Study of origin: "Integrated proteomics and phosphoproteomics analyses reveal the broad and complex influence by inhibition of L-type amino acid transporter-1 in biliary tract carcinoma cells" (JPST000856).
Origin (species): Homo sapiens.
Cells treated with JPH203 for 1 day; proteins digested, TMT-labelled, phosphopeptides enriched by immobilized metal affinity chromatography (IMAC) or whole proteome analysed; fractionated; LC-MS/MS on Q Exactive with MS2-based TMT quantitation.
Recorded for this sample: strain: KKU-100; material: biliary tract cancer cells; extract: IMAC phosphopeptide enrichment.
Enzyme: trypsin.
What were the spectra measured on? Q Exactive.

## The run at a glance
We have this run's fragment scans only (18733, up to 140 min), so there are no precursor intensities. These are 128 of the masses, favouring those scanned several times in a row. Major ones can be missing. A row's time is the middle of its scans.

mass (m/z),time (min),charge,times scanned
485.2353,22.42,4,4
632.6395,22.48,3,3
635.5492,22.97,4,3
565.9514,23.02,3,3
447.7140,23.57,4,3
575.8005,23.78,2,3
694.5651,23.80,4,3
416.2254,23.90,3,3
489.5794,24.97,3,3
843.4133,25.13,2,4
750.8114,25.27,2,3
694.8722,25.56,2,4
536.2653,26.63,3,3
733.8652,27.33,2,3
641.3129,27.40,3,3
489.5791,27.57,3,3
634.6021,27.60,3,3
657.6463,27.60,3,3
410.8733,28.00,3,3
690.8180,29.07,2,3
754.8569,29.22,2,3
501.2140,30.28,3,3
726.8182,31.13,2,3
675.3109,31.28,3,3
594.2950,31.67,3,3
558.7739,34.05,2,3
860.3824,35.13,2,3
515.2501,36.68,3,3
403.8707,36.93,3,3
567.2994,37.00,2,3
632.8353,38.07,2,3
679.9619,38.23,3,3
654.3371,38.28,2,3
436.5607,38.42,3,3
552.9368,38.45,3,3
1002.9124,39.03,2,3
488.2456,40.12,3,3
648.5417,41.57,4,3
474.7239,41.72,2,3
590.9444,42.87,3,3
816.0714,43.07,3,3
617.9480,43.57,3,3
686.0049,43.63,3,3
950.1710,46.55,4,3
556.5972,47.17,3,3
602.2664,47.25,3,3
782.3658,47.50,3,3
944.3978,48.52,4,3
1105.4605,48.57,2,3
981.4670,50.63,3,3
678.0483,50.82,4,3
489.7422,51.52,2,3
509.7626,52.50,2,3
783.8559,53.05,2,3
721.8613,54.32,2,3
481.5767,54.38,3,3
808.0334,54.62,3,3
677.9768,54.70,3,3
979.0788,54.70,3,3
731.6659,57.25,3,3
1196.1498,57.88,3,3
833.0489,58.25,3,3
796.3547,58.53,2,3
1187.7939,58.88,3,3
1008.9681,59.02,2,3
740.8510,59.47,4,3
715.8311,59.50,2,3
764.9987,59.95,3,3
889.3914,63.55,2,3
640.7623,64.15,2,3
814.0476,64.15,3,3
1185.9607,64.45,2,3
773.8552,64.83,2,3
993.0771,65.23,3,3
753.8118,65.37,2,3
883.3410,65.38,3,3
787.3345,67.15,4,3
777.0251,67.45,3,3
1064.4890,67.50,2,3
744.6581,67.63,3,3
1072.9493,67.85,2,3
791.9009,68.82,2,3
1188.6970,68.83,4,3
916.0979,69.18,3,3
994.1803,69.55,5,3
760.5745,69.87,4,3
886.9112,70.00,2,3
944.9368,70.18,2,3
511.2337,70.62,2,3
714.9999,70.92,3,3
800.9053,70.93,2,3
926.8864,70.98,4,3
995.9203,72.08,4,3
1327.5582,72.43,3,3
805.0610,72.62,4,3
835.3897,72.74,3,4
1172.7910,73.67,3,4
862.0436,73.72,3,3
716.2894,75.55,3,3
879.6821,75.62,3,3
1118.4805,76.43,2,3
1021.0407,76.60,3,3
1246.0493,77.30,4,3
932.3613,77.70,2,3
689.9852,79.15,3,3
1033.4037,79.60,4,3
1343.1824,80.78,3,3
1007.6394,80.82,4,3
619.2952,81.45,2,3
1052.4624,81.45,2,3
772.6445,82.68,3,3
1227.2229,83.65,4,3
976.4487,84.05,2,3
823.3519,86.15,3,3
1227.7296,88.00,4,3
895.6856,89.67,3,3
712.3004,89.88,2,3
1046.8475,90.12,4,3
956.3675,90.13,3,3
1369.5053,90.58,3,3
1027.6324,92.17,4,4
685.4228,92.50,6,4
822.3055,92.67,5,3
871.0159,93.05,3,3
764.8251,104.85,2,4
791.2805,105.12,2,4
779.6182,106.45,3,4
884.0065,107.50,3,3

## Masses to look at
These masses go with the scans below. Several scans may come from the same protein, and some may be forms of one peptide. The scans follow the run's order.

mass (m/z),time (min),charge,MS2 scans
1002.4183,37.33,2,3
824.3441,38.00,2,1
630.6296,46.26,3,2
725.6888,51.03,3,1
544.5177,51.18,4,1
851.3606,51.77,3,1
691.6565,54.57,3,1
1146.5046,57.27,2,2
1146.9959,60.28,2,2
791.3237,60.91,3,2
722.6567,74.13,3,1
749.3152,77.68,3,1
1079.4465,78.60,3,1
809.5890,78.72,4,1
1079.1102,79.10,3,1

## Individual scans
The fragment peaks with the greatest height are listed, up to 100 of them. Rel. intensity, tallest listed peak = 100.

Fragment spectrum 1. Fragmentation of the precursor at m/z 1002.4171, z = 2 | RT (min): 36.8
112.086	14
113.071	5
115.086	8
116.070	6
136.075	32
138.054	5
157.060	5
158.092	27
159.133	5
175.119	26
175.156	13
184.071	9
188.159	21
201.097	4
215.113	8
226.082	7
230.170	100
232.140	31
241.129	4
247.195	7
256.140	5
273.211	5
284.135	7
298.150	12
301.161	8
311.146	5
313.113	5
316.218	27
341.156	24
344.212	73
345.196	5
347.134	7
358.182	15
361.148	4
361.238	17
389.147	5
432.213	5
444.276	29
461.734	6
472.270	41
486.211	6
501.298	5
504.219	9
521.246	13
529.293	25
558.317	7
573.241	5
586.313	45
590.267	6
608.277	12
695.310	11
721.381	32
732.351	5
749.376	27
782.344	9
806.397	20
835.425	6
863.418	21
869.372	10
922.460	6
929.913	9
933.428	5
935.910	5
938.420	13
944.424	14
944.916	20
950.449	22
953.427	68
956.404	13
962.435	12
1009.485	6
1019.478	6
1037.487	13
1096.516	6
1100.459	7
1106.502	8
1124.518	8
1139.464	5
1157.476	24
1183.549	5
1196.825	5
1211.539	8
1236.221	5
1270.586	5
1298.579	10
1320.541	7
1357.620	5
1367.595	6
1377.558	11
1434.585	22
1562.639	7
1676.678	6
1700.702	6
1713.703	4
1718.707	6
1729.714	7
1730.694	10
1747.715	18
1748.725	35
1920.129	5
Likeliest peptide: (+229.16)-NQGGYGGSSSSSSYGS(+79.97)GR
Confidence: 99%
Peak identities: immonium R-NH3 112.09 | immonium Y 136.08 | y1-NH3 158.09 | y1 175.12 | y2-NH3 215.11 | cleaved tag 230.17 | y2 232.14 | y3-H3PO4 301.16 | a1 316.22 | b1 344.21 | y4-H3PO4 358.18 | a2 444.28 | b2 472.27 | a3 501.30 | y5-H3PO4 521.25 | b3 529.29 | a4 558.32 | b4 586.31 | y6-H3PO4 608.28 | y7-H3PO4 695.31 | a5 721.38 | b5-NH3 732.35 | b5 749.38 | y8-H3PO4 782.34 | b6 806.40 | a7 835.43 | b7 863.42 | y9-H3PO4 869.37 | a8 922.46 | b8-NH3 933.43 | b8 950.45 | precursor-H3PO4++ 953.43 | y10-H3PO4 956.40 | a9 1009.49 | b9-H2O 1019.48 | b9 1037.49 | a10 1096.52 | y12-H3PO4 1100.46 | b10-H2O 1106.50 | b10 1124.52 | y13-H3PO4 1157.48 | a11 1183.55 | b11 1211.54 | a12 1270.59 | b12 1298.58 | y14-H3PO4 1320.54 | b13-H2O 1367.60 | y15-H3PO4 1377.56 | y16-H3PO4 1434.59 | y17-H3PO4 1562.64

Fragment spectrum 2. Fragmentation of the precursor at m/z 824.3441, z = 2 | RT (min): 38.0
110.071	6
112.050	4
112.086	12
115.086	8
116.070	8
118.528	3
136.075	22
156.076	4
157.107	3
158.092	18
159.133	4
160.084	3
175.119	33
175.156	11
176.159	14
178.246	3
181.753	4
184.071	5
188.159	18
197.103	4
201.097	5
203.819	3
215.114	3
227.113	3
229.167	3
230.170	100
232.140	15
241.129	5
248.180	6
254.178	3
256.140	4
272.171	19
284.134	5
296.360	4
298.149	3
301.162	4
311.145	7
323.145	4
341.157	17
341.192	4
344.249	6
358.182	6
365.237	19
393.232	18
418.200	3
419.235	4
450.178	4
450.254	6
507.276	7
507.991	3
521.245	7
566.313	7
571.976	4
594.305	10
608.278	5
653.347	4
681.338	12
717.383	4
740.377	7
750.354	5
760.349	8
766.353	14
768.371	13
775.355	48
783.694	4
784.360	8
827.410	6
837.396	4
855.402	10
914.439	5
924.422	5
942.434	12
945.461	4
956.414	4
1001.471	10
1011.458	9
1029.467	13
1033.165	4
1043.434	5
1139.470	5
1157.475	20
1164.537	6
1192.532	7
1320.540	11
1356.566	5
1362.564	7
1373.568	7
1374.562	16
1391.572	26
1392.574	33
Relative to scan 1, this peptide measures about 356.15 Da lighter. The peaks in common include that scan's y1 and y2. Moved by the same mass: that scan's b5 to 393.23 (b1 here), b6 to 450.25 (b2 here), b7 to 507.28 (b3 here), b8 to 594.31 (b4 here), b9 to 681.34 (b5 here).
Likeliest peptide: (+229.16)-YGGSSSSSSYGS(+79.97)GR
Confidence: 99%
Peak identities: immonium R-NH3 112.09 | immonium Y 136.08 | y1-H2O 157.11 | y1-NH3 158.09 | y1 175.12 | y2-NH3 215.11 | cleaved tag 230.17 | y2 232.14 | y3-H3PO4 301.16 | y4-H3PO4 358.18 | a1 365.24 | b1 393.23 | b2 450.25 | b3 507.28 | y5-H3PO4 521.25 | a4 566.31 | b4 594.31 | y6-H3PO4 608.28 | a5 653.35 | b5 681.34 | a6 740.38 | b6-H2O 750.35 | b6 768.37 | precursor-H3PO4++ 775.36 | a7 827.41 | b7-H2O 837.40 | b7 855.40 | a8 914.44 | b8-H2O 924.42 | b8 942.43 | a9 1001.47 | b9-H2O 1011.46 | b9 1029.47 | y11-H3PO4 1043.43 | y13-H3PO4 1157.48 | a10 1164.54 | b10 1192.53

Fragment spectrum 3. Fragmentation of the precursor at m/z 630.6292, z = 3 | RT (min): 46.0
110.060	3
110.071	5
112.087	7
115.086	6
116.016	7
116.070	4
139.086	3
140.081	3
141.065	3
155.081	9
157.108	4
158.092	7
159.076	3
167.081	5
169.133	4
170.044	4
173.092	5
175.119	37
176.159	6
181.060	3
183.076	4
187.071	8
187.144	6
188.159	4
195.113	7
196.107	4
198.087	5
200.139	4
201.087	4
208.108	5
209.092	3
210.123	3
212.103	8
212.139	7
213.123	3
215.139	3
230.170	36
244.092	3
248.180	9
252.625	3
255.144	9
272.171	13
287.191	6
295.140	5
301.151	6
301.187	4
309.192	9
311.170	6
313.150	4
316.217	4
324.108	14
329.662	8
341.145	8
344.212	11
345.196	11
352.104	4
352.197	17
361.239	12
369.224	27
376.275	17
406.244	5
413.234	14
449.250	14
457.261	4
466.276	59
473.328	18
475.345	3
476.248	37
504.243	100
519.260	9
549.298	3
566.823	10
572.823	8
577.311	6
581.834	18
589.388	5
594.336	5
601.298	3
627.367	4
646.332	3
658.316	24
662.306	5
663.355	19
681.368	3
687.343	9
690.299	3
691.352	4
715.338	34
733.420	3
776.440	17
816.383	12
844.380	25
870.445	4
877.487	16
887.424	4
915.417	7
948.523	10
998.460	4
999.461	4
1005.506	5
Likeliest peptide: (+229.16)-GGC(+57.02)PGGEATLS(+79.97)QPPPR
Confidence: 98%
Peak identities: immonium R-NH3 112.09 | int. PG 155.08 | y1-H2O 157.11 | y1-NH3 158.09 | int. GE-CO 159.08 | int. AT 173.09 | y1 175.12 | int. EA-H2O 183.08 | int. GE 187.07 | int. TL-CO 187.14 | int. PP 195.11 | int. EA 201.09 | int. PGG 212.10 | int. TL 215.14 | cleaved tag 230.17 | int. GGE 244.09 | y2-NH3 255.14 | y2 272.17 | b1 287.19 | a2 316.22 | int. PGGE 341.15 | b2 344.21 | y3-NH3 352.20 | y3 369.22 | y4-NH3 449.25 | y4 466.28 | a3 476.25 | b3 504.24 | y5-NH3 577.31 | y5 594.34 | b4 601.30 | b5 658.32 | y6-H3PO4 663.36 | a6 687.34 | b6 715.34 | y7-H3PO4 776.44 | a7 816.38 | b7 844.38 | y8-H3PO4 877.49 | a8 887.42 | b8 915.42 | y9-H3PO4 948.52 | b9-H2O 998.46 | b9-H2O M+1 999.46

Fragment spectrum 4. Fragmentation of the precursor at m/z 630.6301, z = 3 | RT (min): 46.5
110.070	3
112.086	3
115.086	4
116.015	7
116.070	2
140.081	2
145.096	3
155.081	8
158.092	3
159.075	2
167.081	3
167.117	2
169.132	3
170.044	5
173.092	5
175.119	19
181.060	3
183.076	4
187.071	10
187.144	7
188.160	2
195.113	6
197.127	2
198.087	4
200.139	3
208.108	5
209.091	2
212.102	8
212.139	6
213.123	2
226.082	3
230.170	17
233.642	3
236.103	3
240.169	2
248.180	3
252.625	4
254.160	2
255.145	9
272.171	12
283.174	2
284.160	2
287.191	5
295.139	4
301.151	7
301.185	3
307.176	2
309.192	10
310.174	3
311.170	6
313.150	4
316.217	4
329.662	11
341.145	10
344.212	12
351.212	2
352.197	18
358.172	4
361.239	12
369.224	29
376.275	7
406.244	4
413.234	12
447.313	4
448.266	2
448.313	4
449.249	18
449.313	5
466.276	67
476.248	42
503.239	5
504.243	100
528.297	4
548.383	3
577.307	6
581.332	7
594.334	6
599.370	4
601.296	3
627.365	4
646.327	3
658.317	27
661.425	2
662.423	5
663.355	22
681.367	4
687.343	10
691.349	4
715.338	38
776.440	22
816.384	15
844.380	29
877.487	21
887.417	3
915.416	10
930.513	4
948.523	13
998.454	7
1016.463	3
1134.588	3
The same precursor as scan 3. Recurring here: that scan's b6, b7, b8, y1, y2, y3, y4 and y5.
Likeliest peptide: (+229.16)-GGC(+57.02)PGGEATLS(+79.97)QPPPR
Confidence: 99%
Peak identities: immonium R-NH3 112.09 | int. AT-CO 145.10 | int. PG 155.08 | y1-NH3 158.09 | int. GE-CO 159.08 | int. PP-CO 167.12 | int. AT 173.09 | y1 175.12 | int. GE 187.07 | int. PP 195.11 | int. PGG 212.10 | cleaved tag 230.17 | y4++ 233.64 | y2-H2O 254.16 | y2-NH3 255.15 | y2 272.17 | b1 287.19 | a2 316.22 | int. PGGE 341.15 | b2 344.21 | y3-H2O 351.21 | y3-NH3 352.20 | y3 369.22 | y4-H2O 448.27 | y4-NH3 449.25 | y4 466.28 | a3 476.25 | b3 504.24 | y5-NH3 577.31 | y5 594.33 | b4 601.30 | b5 658.32 | y6-H3PO4 663.36 | a6 687.34 | b6 715.34 | y7-H3PO4 776.44 | a7 816.38 | b7 844.38 | y8-H3PO4 877.49 | a8 887.42 | b8 915.42 | y9-H3PO4 948.52 | b9-H2O 998.45 | b9 1016.46 | y11-H3PO4 1134.59

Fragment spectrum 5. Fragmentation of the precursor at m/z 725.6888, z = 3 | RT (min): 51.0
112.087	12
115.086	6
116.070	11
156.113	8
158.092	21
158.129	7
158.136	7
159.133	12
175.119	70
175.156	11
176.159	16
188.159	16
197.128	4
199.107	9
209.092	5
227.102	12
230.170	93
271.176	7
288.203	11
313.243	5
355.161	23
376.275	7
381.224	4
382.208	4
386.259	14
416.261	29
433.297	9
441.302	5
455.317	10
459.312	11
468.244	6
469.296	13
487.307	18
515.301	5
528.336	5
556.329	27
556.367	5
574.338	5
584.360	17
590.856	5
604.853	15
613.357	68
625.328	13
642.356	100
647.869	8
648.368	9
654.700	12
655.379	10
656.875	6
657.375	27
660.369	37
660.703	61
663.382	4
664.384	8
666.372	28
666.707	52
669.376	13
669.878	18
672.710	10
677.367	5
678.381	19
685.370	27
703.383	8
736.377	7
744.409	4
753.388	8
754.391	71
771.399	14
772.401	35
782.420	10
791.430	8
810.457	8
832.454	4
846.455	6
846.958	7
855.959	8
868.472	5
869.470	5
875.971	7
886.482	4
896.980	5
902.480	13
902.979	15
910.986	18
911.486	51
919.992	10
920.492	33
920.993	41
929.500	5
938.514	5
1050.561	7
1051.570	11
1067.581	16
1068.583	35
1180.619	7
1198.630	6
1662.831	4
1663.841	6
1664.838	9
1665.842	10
Likeliest peptide: (+42.01)-SK(+229.16)S(+79.97)ES(+79.97)PK(+229.16)EPEQLR
Confidence: 95%
Peak identities: immonium R-NH3 112.09 | y1-NH3 158.09 | y1 175.12 | cleaved tag 230.17 | y2-NH3 271.18 | y2 288.20 | int. PEQ 355.16 | y3 416.26 | a2 459.31 | int. PEQL 468.24 | b2-H2O 469.30 | b2 487.31 | b3-H3PO4 556.33 | int. PK(+229.16)E 584.36 | y8++ 613.36 | y5-NH3 625.33 | y5 642.36 | y9-H3PO4++ 647.87 | y9-H3PO4++ M+1 648.37 | b4-H3PO4 685.37 | y6-H2O 753.39 | y6 771.40 | int. PK(+229.16)EPE 810.46 | int. PK(+229.16)EPEQ 938.51

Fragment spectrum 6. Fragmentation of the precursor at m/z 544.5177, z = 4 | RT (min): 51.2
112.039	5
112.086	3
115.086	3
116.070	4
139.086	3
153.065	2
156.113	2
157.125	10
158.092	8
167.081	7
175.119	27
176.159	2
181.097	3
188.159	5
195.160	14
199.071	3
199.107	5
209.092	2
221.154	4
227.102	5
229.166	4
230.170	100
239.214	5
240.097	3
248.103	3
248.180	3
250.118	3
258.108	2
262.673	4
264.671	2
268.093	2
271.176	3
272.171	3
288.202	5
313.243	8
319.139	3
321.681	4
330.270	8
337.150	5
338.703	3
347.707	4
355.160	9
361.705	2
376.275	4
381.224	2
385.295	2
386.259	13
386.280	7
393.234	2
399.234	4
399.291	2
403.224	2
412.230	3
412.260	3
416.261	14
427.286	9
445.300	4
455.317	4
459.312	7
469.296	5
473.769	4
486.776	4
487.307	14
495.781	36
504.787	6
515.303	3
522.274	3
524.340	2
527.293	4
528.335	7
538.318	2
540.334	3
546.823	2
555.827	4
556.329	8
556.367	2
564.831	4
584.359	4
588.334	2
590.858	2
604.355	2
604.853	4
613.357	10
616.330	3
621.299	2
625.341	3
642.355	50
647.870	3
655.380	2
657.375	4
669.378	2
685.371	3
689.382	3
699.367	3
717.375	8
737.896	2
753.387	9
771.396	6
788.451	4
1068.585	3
The same neutral mass as scan 5, in a different charge state and at about the same time. Shared peaks include that scan's b2, y1, y2, y3, y5, y6 and y8++.
Likeliest peptide: (+42.01)-SK(+229.16)S(+79.97)ES(+79.97)PK(+229.16)EPEQLR
Confidence: 90%
Lower-ranked matches: (+42.01)-S(+79.97)K(+229.16)SES(+79.97)PK(+229.16)EPEQLR (5%)
Peak identities under the best match: immonium R-NH3 112.09 | y1-NH3 158.09 | y1 175.12 | cleaved tag 230.17 | y2-NH3 271.18 | y2 288.20 | b3-NH3++ 319.14 | y5++ 321.68 | int. PEQ-H2O 337.15 | int. PEQ 355.16 | y3-NH3 399.23 | y3 416.26 | a2 459.31 | b2-H2O 469.30 | b2 487.31 | y4-H2O 527.29 | y7-H2O++ 555.83 | b3-H3PO4 556.33 | y7++ 564.83 | int. PK(+229.16)E 584.36 | y8-H2O++ 604.36 | y8++ 613.36 | y5 642.36 | y9-H3PO4++ 647.87 | b4-H3PO4 685.37 | y6-H2O 753.39 | y6 771.40

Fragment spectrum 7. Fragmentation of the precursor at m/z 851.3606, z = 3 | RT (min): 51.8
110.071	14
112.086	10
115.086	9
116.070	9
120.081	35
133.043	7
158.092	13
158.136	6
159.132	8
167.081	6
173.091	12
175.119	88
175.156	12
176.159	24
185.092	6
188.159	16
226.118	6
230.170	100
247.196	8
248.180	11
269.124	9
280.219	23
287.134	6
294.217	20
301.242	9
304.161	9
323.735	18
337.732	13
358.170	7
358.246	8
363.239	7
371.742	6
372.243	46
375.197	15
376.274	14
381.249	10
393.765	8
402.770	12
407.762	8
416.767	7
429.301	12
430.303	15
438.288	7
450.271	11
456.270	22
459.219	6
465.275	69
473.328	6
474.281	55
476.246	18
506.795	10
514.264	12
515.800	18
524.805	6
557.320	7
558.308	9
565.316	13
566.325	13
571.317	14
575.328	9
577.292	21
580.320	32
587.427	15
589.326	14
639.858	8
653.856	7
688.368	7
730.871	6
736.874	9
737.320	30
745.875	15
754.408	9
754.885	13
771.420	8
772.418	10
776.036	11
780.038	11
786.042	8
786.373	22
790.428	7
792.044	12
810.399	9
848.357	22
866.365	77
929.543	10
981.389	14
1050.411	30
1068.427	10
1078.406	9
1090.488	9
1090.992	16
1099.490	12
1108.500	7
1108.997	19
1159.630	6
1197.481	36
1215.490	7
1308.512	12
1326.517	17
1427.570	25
Likeliest peptide: (+229.16)-K(+229.16)SS(+79.97)ADTEFS(+79.97)DEC(+57.02)TTAER
Confidence: 98%
Peak identities: immonium R-NH3 112.09 | immonium F 120.08 | immonium C(cam) 133.04 | y1-NH3 158.09 | int. TA 173.09 | y1 175.12 | cleaved tag 230.17 | y2-NH3 287.13 | b1++ 294.22 | y2 304.16 | b2++ 337.73 | y3-NH3 358.17 | b3-H3PO4++ 372.24 | y3 375.20 | b4-H3PO4++ 407.76 | y4-NH3 459.22 | b5-H3PO4++ 465.28 | y4 476.25 | b5++ 514.26 | b6-H3PO4++ 515.80 | y5 577.29 | b7-H3PO4++ 580.32 | b1 587.43 | b8-H3PO4++ 653.86 | y6 737.32 | y7-H2O 848.36 | y7 866.37 | b5-H3PO4 929.54 | y8 981.39 | y9-H3PO4 1050.41 | b7-H3PO4 1159.63 | y10-H3PO4 1197.48 | y11-H3PO4 1326.52 | y12-H3PO4 1427.57

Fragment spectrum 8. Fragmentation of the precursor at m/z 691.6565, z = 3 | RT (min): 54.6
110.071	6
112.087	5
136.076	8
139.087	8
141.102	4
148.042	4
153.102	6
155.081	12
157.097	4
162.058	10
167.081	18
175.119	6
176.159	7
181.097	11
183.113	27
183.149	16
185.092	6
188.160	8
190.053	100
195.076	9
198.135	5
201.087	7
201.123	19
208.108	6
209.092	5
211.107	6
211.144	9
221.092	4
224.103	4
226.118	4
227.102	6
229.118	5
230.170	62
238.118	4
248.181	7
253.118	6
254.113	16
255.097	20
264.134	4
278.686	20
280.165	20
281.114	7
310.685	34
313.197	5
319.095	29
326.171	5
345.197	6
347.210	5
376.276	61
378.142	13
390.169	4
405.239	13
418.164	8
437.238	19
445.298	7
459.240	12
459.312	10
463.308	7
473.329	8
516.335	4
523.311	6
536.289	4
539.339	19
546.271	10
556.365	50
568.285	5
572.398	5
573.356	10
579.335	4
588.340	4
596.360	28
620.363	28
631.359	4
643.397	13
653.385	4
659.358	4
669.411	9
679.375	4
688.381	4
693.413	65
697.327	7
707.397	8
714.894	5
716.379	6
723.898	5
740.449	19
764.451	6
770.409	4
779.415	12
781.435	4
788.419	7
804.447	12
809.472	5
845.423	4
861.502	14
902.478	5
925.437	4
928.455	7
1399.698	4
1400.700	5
Likeliest peptide: (+42.01)-M(+15.99)EVEAAEARS(+79.97)PAPGYK(+229.16)
Confidence: 99%
Peak identities: immonium R-NH3 112.09 | immonium Y 136.08 | a1 162.06 | b1 190.05 | int. APG 226.12 | cleaved tag 230.17 | b2-CH4SO 255.10 | b2 319.10 | y4++ 347.21 | y1 376.28 | a3 390.17 | b3 418.16 | y2 539.34 | y3-NH3 579.34 | y3 596.36 | y11-H3PO4++ 679.38 | y4 693.41 | y12-H3PO4++ 714.89 | y5 764.45 | y13-H3PO4++ 779.42 | y6 861.50

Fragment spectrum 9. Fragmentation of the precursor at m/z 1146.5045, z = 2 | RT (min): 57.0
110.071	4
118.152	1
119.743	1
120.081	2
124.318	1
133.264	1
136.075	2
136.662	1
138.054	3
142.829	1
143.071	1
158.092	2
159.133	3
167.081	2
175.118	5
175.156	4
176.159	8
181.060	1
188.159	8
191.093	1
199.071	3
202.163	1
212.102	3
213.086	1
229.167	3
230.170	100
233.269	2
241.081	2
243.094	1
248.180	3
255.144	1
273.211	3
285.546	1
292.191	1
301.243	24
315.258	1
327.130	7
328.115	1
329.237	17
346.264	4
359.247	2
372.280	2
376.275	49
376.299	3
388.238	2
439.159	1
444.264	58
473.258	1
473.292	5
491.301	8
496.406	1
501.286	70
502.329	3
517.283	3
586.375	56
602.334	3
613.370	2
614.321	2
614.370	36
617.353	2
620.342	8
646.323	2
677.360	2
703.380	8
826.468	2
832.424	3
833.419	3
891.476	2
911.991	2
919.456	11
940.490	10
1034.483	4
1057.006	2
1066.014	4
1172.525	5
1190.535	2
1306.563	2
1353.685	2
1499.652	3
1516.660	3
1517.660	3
Likeliest peptide: (+229.16)-VDGIPNDS(+79.97)SDSEM(+15.99)EDK(+229.16)
Confidence: 45%
Lower-ranked matches: (+229.16)-VDGIPNDSSDS(+79.97)EM(+15.99)EDK(+229.16) (25%); (+229.16)-VDGIPNDSS(+79.97)DSEM(+15.99)EDK(+229.16) (25%)
Peak identities under the best match: int. PN 212.10 | cleaved tag 230.17 | a1 301.24 | int. PND 327.13 | b1 329.24 | y1-NH3 359.25 | y1 376.28 | b2 444.26 | a3 473.29 | y2 491.30 | b3 501.29 | a4 586.38 | y3-H2O 602.33 | b4 614.37 | y3 620.34 | y4-CH4SO 703.38 | y5-CH4SO 832.42 | y6-CH4SO 919.46 | b7 940.49 | y7-CH4SO 1034.48

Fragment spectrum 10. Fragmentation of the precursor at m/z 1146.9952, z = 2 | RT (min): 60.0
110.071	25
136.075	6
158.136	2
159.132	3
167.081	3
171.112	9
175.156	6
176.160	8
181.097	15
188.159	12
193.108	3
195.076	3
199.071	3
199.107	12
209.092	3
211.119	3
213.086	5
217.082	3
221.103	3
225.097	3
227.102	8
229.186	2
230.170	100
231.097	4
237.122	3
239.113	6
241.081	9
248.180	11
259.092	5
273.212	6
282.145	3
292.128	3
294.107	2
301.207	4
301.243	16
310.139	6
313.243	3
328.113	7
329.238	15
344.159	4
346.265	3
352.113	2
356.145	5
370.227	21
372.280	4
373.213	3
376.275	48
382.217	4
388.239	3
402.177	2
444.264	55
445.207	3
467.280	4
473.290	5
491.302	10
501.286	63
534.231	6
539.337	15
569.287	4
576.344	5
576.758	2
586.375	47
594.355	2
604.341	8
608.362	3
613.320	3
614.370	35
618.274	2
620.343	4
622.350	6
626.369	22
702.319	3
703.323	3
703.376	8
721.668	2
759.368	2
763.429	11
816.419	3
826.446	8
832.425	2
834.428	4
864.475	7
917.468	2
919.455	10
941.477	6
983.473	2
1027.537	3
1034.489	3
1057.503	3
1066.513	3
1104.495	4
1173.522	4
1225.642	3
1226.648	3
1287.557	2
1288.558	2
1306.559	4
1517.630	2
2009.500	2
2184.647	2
Likeliest peptide: (+229.16)-VDGIPN(+0.98)DSS(+79.97)DSEM(+15.99)EDK(+229.16)
Confidence: 80%
Lower-ranked matches: something else (20%)
Peak identities: cleaved tag 230.17 | a1 301.24 | int. PN(+0.98)D 328.11 | b1 329.24 | y1 376.28 | b2 444.26 | a3 473.29 | y2 491.30 | b3 501.29 | a4 586.38 | b4 614.37 | y3 620.34 | y4-CH4SO 703.38 | b6 826.45 | y5-CH4SO 832.43 | y6-CH4SO 919.46 | b7 941.48

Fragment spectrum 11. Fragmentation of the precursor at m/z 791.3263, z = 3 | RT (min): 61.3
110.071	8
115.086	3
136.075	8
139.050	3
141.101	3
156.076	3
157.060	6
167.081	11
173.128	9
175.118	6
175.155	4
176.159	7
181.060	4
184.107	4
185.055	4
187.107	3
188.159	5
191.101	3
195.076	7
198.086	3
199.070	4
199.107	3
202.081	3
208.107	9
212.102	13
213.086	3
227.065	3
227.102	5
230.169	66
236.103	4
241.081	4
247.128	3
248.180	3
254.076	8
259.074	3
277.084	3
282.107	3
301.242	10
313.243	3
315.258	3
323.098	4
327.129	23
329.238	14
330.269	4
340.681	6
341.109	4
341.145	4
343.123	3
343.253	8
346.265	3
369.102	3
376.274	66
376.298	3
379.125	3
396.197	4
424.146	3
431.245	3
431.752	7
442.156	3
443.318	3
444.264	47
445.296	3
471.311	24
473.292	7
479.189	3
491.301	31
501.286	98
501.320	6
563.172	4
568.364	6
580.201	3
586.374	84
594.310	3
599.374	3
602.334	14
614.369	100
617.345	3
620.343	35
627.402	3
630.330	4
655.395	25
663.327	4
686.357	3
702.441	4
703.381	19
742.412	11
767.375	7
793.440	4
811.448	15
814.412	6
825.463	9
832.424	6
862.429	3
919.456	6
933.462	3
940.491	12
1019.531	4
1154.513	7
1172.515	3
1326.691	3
Likeliest peptide: (+229.16)-VDGIPNDS(+79.97)S(+79.97)DSEM(+15.99)EDK(+229.16)
Confidence: 40%
Lower-ranked matches: (+229.16)-VDGIPNDS(+79.97)SDS(+79.97)EM(+15.99)EDK(+229.16) (35%); (+229.16)-VDGIPNDSS(+79.97)DS(+79.97)EM(+15.99)EDK(+229.16) (25%)
Peak identities under the best match: int. PN-CO 184.11 | int. PN 212.10 | cleaved tag 230.17 | int. EM(+15.99)-H2O 259.07 | int. EM(+15.99) 277.08 | a1 301.24 | int. PND 327.13 | b1 329.24 | y1 376.27 | b2 444.26 | a3 473.29 | y2 491.30 | b3 501.29 | a4 586.37 | y3-H2O 602.33 | b4 614.37 | y3 620.34 | y4-CH4SO 703.38 | y4 767.38 | b6 825.46 | y5-CH4SO 832.42 | y6-CH4SO 919.46 | b7 940.49

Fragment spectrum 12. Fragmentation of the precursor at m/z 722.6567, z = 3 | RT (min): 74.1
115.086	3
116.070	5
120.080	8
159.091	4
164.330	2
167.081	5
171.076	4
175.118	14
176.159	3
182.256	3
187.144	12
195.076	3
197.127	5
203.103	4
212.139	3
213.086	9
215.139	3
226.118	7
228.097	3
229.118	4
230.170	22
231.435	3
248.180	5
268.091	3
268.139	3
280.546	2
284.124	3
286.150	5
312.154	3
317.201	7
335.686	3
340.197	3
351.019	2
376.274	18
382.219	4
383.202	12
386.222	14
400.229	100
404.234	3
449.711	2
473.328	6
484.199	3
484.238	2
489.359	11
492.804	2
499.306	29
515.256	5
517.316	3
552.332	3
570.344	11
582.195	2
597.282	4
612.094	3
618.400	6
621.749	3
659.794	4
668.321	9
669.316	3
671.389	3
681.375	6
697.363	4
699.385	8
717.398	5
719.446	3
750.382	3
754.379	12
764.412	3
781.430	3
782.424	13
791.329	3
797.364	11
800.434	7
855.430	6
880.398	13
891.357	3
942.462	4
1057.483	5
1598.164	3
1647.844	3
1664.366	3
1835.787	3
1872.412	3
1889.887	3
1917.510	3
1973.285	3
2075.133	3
Likeliest peptide: (+229.16)-SS(+79.97)LAETLDSTGS(+79.97)LDPQR
Confidence: 95%
Peak identities: y1 175.12 | int. TL-CO 187.14 | int. TL-H2O 197.13 | int. DP 213.09 | int. TL 215.14 | int. PQ 226.12 | int. LD 229.12 | cleaved tag 230.17 | y2-NH3 286.15 | b1 317.20 | y3-H2O 382.22 | y3-NH3 383.20 | b2-H3PO4 386.22 | y3 400.23 | b2 484.20 | b3-H3PO4 499.31 | y4 515.26 | b4-H3PO4 570.34 | b3 597.28 | b4 668.32 | y6-H3PO4 697.36 | b5-H3PO4 699.39 | y7-H3PO4 754.38 | b5 797.36 | b6-H3PO4 800.43 | y8-H3PO4 855.43 | b6-H2O 880.40 | y9-H3PO4 942.46 | y10-H3PO4 1057.48

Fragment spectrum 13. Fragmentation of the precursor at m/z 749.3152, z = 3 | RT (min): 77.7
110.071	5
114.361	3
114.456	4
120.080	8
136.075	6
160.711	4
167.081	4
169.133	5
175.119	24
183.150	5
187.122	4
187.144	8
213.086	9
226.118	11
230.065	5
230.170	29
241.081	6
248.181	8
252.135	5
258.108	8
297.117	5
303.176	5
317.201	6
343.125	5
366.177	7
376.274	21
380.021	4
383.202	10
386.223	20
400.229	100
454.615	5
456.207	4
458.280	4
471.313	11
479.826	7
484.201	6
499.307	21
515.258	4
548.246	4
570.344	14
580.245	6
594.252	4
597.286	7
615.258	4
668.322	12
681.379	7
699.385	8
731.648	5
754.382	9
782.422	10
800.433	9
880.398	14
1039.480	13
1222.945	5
Compared with scan 12, the neutral mass is about 79.98 Da heavier. Recurring here: that scan's b1, b2, b3, b4, y1, y3 and y4.
Likeliest peptide: (+229.16)-SS(+79.97)LAETLDS(+79.97)TGS(+79.97)LDPQR
Confidence: 50%
Lower-ranked matches: (+229.16)-SS(+79.97)LAETLDST(+79.97)GS(+79.97)LDPQR (30%); (+229.16)-SS(+79.97)LAETLDS(+79.97)T(+79.97)GSLDPQR (10%)
Peak identities under the best match: y1 175.12 | int. DP 213.09 | int. PQ 226.12 | cleaved tag 230.17 | y2 303.18 | b1 317.20 | y3-NH3 383.20 | b2-H3PO4 386.22 | y3 400.23 | a2 456.21 | b2 484.20 | b3-H3PO4 499.31 | y4 515.26 | b4-H3PO4 570.34 | b3 597.29 | b4 668.32 | b5-H3PO4 699.39 | y7-H3PO4 754.38 | b6-H3PO4 800.43 | b6-H2O 880.40

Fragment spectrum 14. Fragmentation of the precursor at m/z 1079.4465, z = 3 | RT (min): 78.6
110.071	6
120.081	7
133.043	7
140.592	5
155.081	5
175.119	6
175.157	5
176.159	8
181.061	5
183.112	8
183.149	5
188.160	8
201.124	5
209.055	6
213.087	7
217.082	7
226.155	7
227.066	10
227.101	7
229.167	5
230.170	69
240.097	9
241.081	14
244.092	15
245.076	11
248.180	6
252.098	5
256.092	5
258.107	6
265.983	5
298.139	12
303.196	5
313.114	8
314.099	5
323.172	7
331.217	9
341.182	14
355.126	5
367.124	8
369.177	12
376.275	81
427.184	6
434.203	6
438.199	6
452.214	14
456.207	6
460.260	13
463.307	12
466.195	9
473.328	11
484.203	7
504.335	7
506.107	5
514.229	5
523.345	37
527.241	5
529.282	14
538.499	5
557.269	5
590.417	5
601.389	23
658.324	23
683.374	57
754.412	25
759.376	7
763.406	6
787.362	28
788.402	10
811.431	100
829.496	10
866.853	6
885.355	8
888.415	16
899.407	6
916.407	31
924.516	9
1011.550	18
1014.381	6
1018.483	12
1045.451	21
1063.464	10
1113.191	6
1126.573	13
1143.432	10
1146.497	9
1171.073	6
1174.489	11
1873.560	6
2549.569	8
Likeliest peptide: (+229.16)-TES(+79.97)EEEEENAS(+79.97)LDEQDSLGAC(+57.02)FK(+229.16) picked at isotope +1
Confidence: 75%
Lower-ranked matches: (+229.16)-TES(+79.97)EEEEEN(+0.98)AS(+79.97)LDEQDSLGAC(+57.02)FK(+229.16) (20%)
Peak identities under the best match: immonium F 120.08 | immonium C(cam) 133.04 | int. SL-H2O 183.11 | int. SL 201.12 | int. DE-CO 217.08 | int. DE-H2O 227.07 | cleaved tag 230.17 | int. EQ-H2O 240.10 | int. EN 244.09 | int. DE 245.08 | int. EQ 258.11 | b1 331.22 | y1 376.28 | b2 460.26 | y2 523.35 | b3-H3PO4 529.28 | b4-H3PO4 658.32 | y3 683.37 | y4 754.41 | b5-H3PO4 787.36 | y5 811.43 | b6-H3PO4 916.41 | y6 924.52 | y7 1011.55 | b6 1014.38 | b7-H3PO4 1045.45 | y8 1126.57 | b7 1143.43 | b8-H3PO4 1174.49

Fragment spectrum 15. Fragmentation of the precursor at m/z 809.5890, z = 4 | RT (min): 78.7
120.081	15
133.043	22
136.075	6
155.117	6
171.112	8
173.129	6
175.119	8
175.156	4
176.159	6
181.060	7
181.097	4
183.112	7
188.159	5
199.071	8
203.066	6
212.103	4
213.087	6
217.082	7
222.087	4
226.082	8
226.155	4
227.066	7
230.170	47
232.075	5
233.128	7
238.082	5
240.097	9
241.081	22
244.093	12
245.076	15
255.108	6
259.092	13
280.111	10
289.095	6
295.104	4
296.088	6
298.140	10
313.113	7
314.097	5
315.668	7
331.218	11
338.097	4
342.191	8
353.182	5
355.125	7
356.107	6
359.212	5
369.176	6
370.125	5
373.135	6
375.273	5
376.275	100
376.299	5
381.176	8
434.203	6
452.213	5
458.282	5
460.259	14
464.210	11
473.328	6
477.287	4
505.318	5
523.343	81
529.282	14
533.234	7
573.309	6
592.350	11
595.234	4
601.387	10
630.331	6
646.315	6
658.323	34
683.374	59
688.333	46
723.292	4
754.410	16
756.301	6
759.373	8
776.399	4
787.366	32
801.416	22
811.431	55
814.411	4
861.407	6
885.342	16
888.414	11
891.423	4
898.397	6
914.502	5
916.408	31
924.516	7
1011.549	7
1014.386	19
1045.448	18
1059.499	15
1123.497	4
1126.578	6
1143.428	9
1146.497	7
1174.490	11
Likeliest peptide: (+229.16)-TES(+79.97)EEEEENAS(+79.97)LDEQDSLGAC(+57.02)FK(+229.16)
Confidence: 98%
Peak identities: immonium F 120.08 | immonium C(cam) 133.04 | int. LG 171.11 | int. DS 203.07 | int. DE-CO 217.08 | int. EN-H2O 226.08 | int. DE-H2O 227.07 | cleaved tag 230.17 | int. AC(+57.02) 232.08 | int. EE-H2O 241.08 | int. EN 244.09 | int. DE 245.08 | int. EE 259.09 | int. GAC(+57.02) 289.10 | b1 331.22 | y3++ 342.19 | int. EEN-H2O 355.13 | int. EEN 373.14 | y1 376.28 | b2 460.26 | y2 523.34 | b3-H3PO4 529.28 | b4-H3PO4 658.32 | y3 683.37 | y4 754.41 | b4 756.30 | b5-H3PO4 787.37 | y5 811.43 | b5 885.34 | b6-H3PO4 916.41 | y6 924.52 | y7 1011.55 | b6 1014.39 | b7-H3PO4 1045.45 | y8 1126.58 | b7 1143.43 | b8-H3PO4 1174.49

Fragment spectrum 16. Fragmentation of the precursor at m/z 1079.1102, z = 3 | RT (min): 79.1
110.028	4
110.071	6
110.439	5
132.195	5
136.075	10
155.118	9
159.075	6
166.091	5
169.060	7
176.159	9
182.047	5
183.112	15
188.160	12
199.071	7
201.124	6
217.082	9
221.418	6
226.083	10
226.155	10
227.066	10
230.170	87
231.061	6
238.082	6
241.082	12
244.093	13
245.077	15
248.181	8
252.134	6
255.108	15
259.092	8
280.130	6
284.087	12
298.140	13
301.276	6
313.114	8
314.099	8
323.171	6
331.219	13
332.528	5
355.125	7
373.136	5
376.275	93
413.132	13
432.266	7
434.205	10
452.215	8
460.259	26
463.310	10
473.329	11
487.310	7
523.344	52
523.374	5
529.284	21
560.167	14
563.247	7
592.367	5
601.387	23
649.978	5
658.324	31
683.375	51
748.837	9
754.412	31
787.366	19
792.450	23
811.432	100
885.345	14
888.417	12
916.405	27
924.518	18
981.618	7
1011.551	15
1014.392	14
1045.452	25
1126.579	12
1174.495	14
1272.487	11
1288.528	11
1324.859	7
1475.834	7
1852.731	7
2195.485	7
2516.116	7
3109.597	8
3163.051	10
Same neutral mass as scan 15, at another charge and at about the same time. Shared peaks include scan 15's y1, y2, y3, y4, y5, y6, y7 and y8.
Likeliest peptide: (+229.16)-TES(+79.97)EEEEENAS(+79.97)LDEQDSLGAC(+57.02)FK(+229.16)
Confidence: 90%
Peak identities: int. SL-H2O 183.11 | int. SL 201.12 | int. DE-CO 217.08 | int. EN-H2O 226.08 | int. DE-H2O 227.07 | cleaved tag 230.17 | int. EE-H2O 241.08 | int. EN 244.09 | int. DE 245.08 | int. EE 259.09 | b1 331.22 | int. EEN-H2O 355.13 | int. EEN 373.14 | y1 376.28 | a2 432.27 | b2 460.26 | y2 523.34 | b3-H3PO4 529.28 | b4-H3PO4 658.32 | y3 683.38 | y4 754.41 | b5-H3PO4 787.37 | y5 811.43 | b5 885.35 | b6-H3PO4 916.41 | y6 924.52 | y7 1011.55 | b6 1014.39 | b7-H3PO4 1045.45 | y8 1126.58 | b8-H3PO4 1174.50 | b9-H3PO4 1288.53

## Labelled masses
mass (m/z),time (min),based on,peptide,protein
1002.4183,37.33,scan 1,(+229.16)-NQGGYGGSSSSSSYGS(+79.97)GR,HNRNPA1 (or a close relative)
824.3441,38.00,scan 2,(+229.16)-YGGSSSSSSYGS(+79.97)GR,HNRNPA1 (or a close relative)
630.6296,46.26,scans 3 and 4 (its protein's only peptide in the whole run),(+229.16)-GGC(+57.02)PGGEATLS(+79.97)QPPPR,BTF3 (rests on one peptide)
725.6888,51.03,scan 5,(+42.01)-SK(+229.16)S(+79.97)ES(+79.97)PK(+229.16)EPEQLR,HNRNPA1 (or a close relative)
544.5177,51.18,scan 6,(+42.01)-SK(+229.16)S(+79.97)ES(+79.97)PK(+229.16)EPEQLR (site uncertain),HNRNPA1 (or a close relative)
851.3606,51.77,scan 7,(+229.16)-K(+229.16)SS(+79.97)ADTEFS(+79.97)DEC(+57.02)TTAER,YTHDC2
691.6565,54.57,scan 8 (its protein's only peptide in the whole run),(+42.01)-M(+15.99)EVEAAEARS(+79.97)PAPGYK(+229.16),ZNF668 (rests on one peptide)
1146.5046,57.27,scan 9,(+229.16)-VDGIPNDS(+79.97)SDSEM(+15.99)EDK(+229.16) (site uncertain),YTHDC2
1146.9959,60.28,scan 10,(+229.16)-VDGIPN(+0.98)DSS(+79.97)DSEM(+15.99)EDK(+229.16) (uncertain),"YTHDC2, if the peptide is right"
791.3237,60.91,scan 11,(+229.16)-VDGIPNDS(+79.97)S(+79.97)DSEM(+15.99)EDK(+229.16) (site uncertain),YTHDC2
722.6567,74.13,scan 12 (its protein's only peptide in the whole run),(+229.16)-SS(+79.97)LAETLDSTGS(+79.97)LDPQR,SLC23A2 (rests on one peptide)
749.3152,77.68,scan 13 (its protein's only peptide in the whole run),(+229.16)-SS(+79.97)LAETLDS(+79.97)TGS(+79.97)LDPQR (site uncertain),SLC23A2 (rests on one peptide)
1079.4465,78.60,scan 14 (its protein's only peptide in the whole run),(+229.16)-TES(+79.97)EEEEENAS(+79.97)LDEQDSLGAC(+57.02)FK(+229.16) picked at isotope +1 (uncertain),PHF8 (rests on one peptide)
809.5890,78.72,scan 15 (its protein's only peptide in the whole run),(+229.16)-TES(+79.97)EEEEENAS(+79.97)LDEQDSLGAC(+57.02)FK(+229.16),PHF8 (rests on one peptide)
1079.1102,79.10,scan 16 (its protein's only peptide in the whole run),(+229.16)-TES(+79.97)EEEEENAS(+79.97)LDEQDSLGAC(+57.02)FK(+229.16),PHF8 (rests on one peptide)

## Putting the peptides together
- Scans 1, 2, 5 and 6: 3 peptides of Heterogeneous nuclear ribonucleoprotein A1 (HNRNPA1, P09651). These scans cover residues 2-14 and 353-370 of its 372 residues. Each could also come from a close relative.
- Scans 7, 9 and 11: 2 peptides of 3'-5' RNA helicase YTHDC2 (YTHDC2, Q9H6S0). These scans cover residues 1082-1097 and 1200-1216 of its 1430 residues. Scan 10 may belong here too.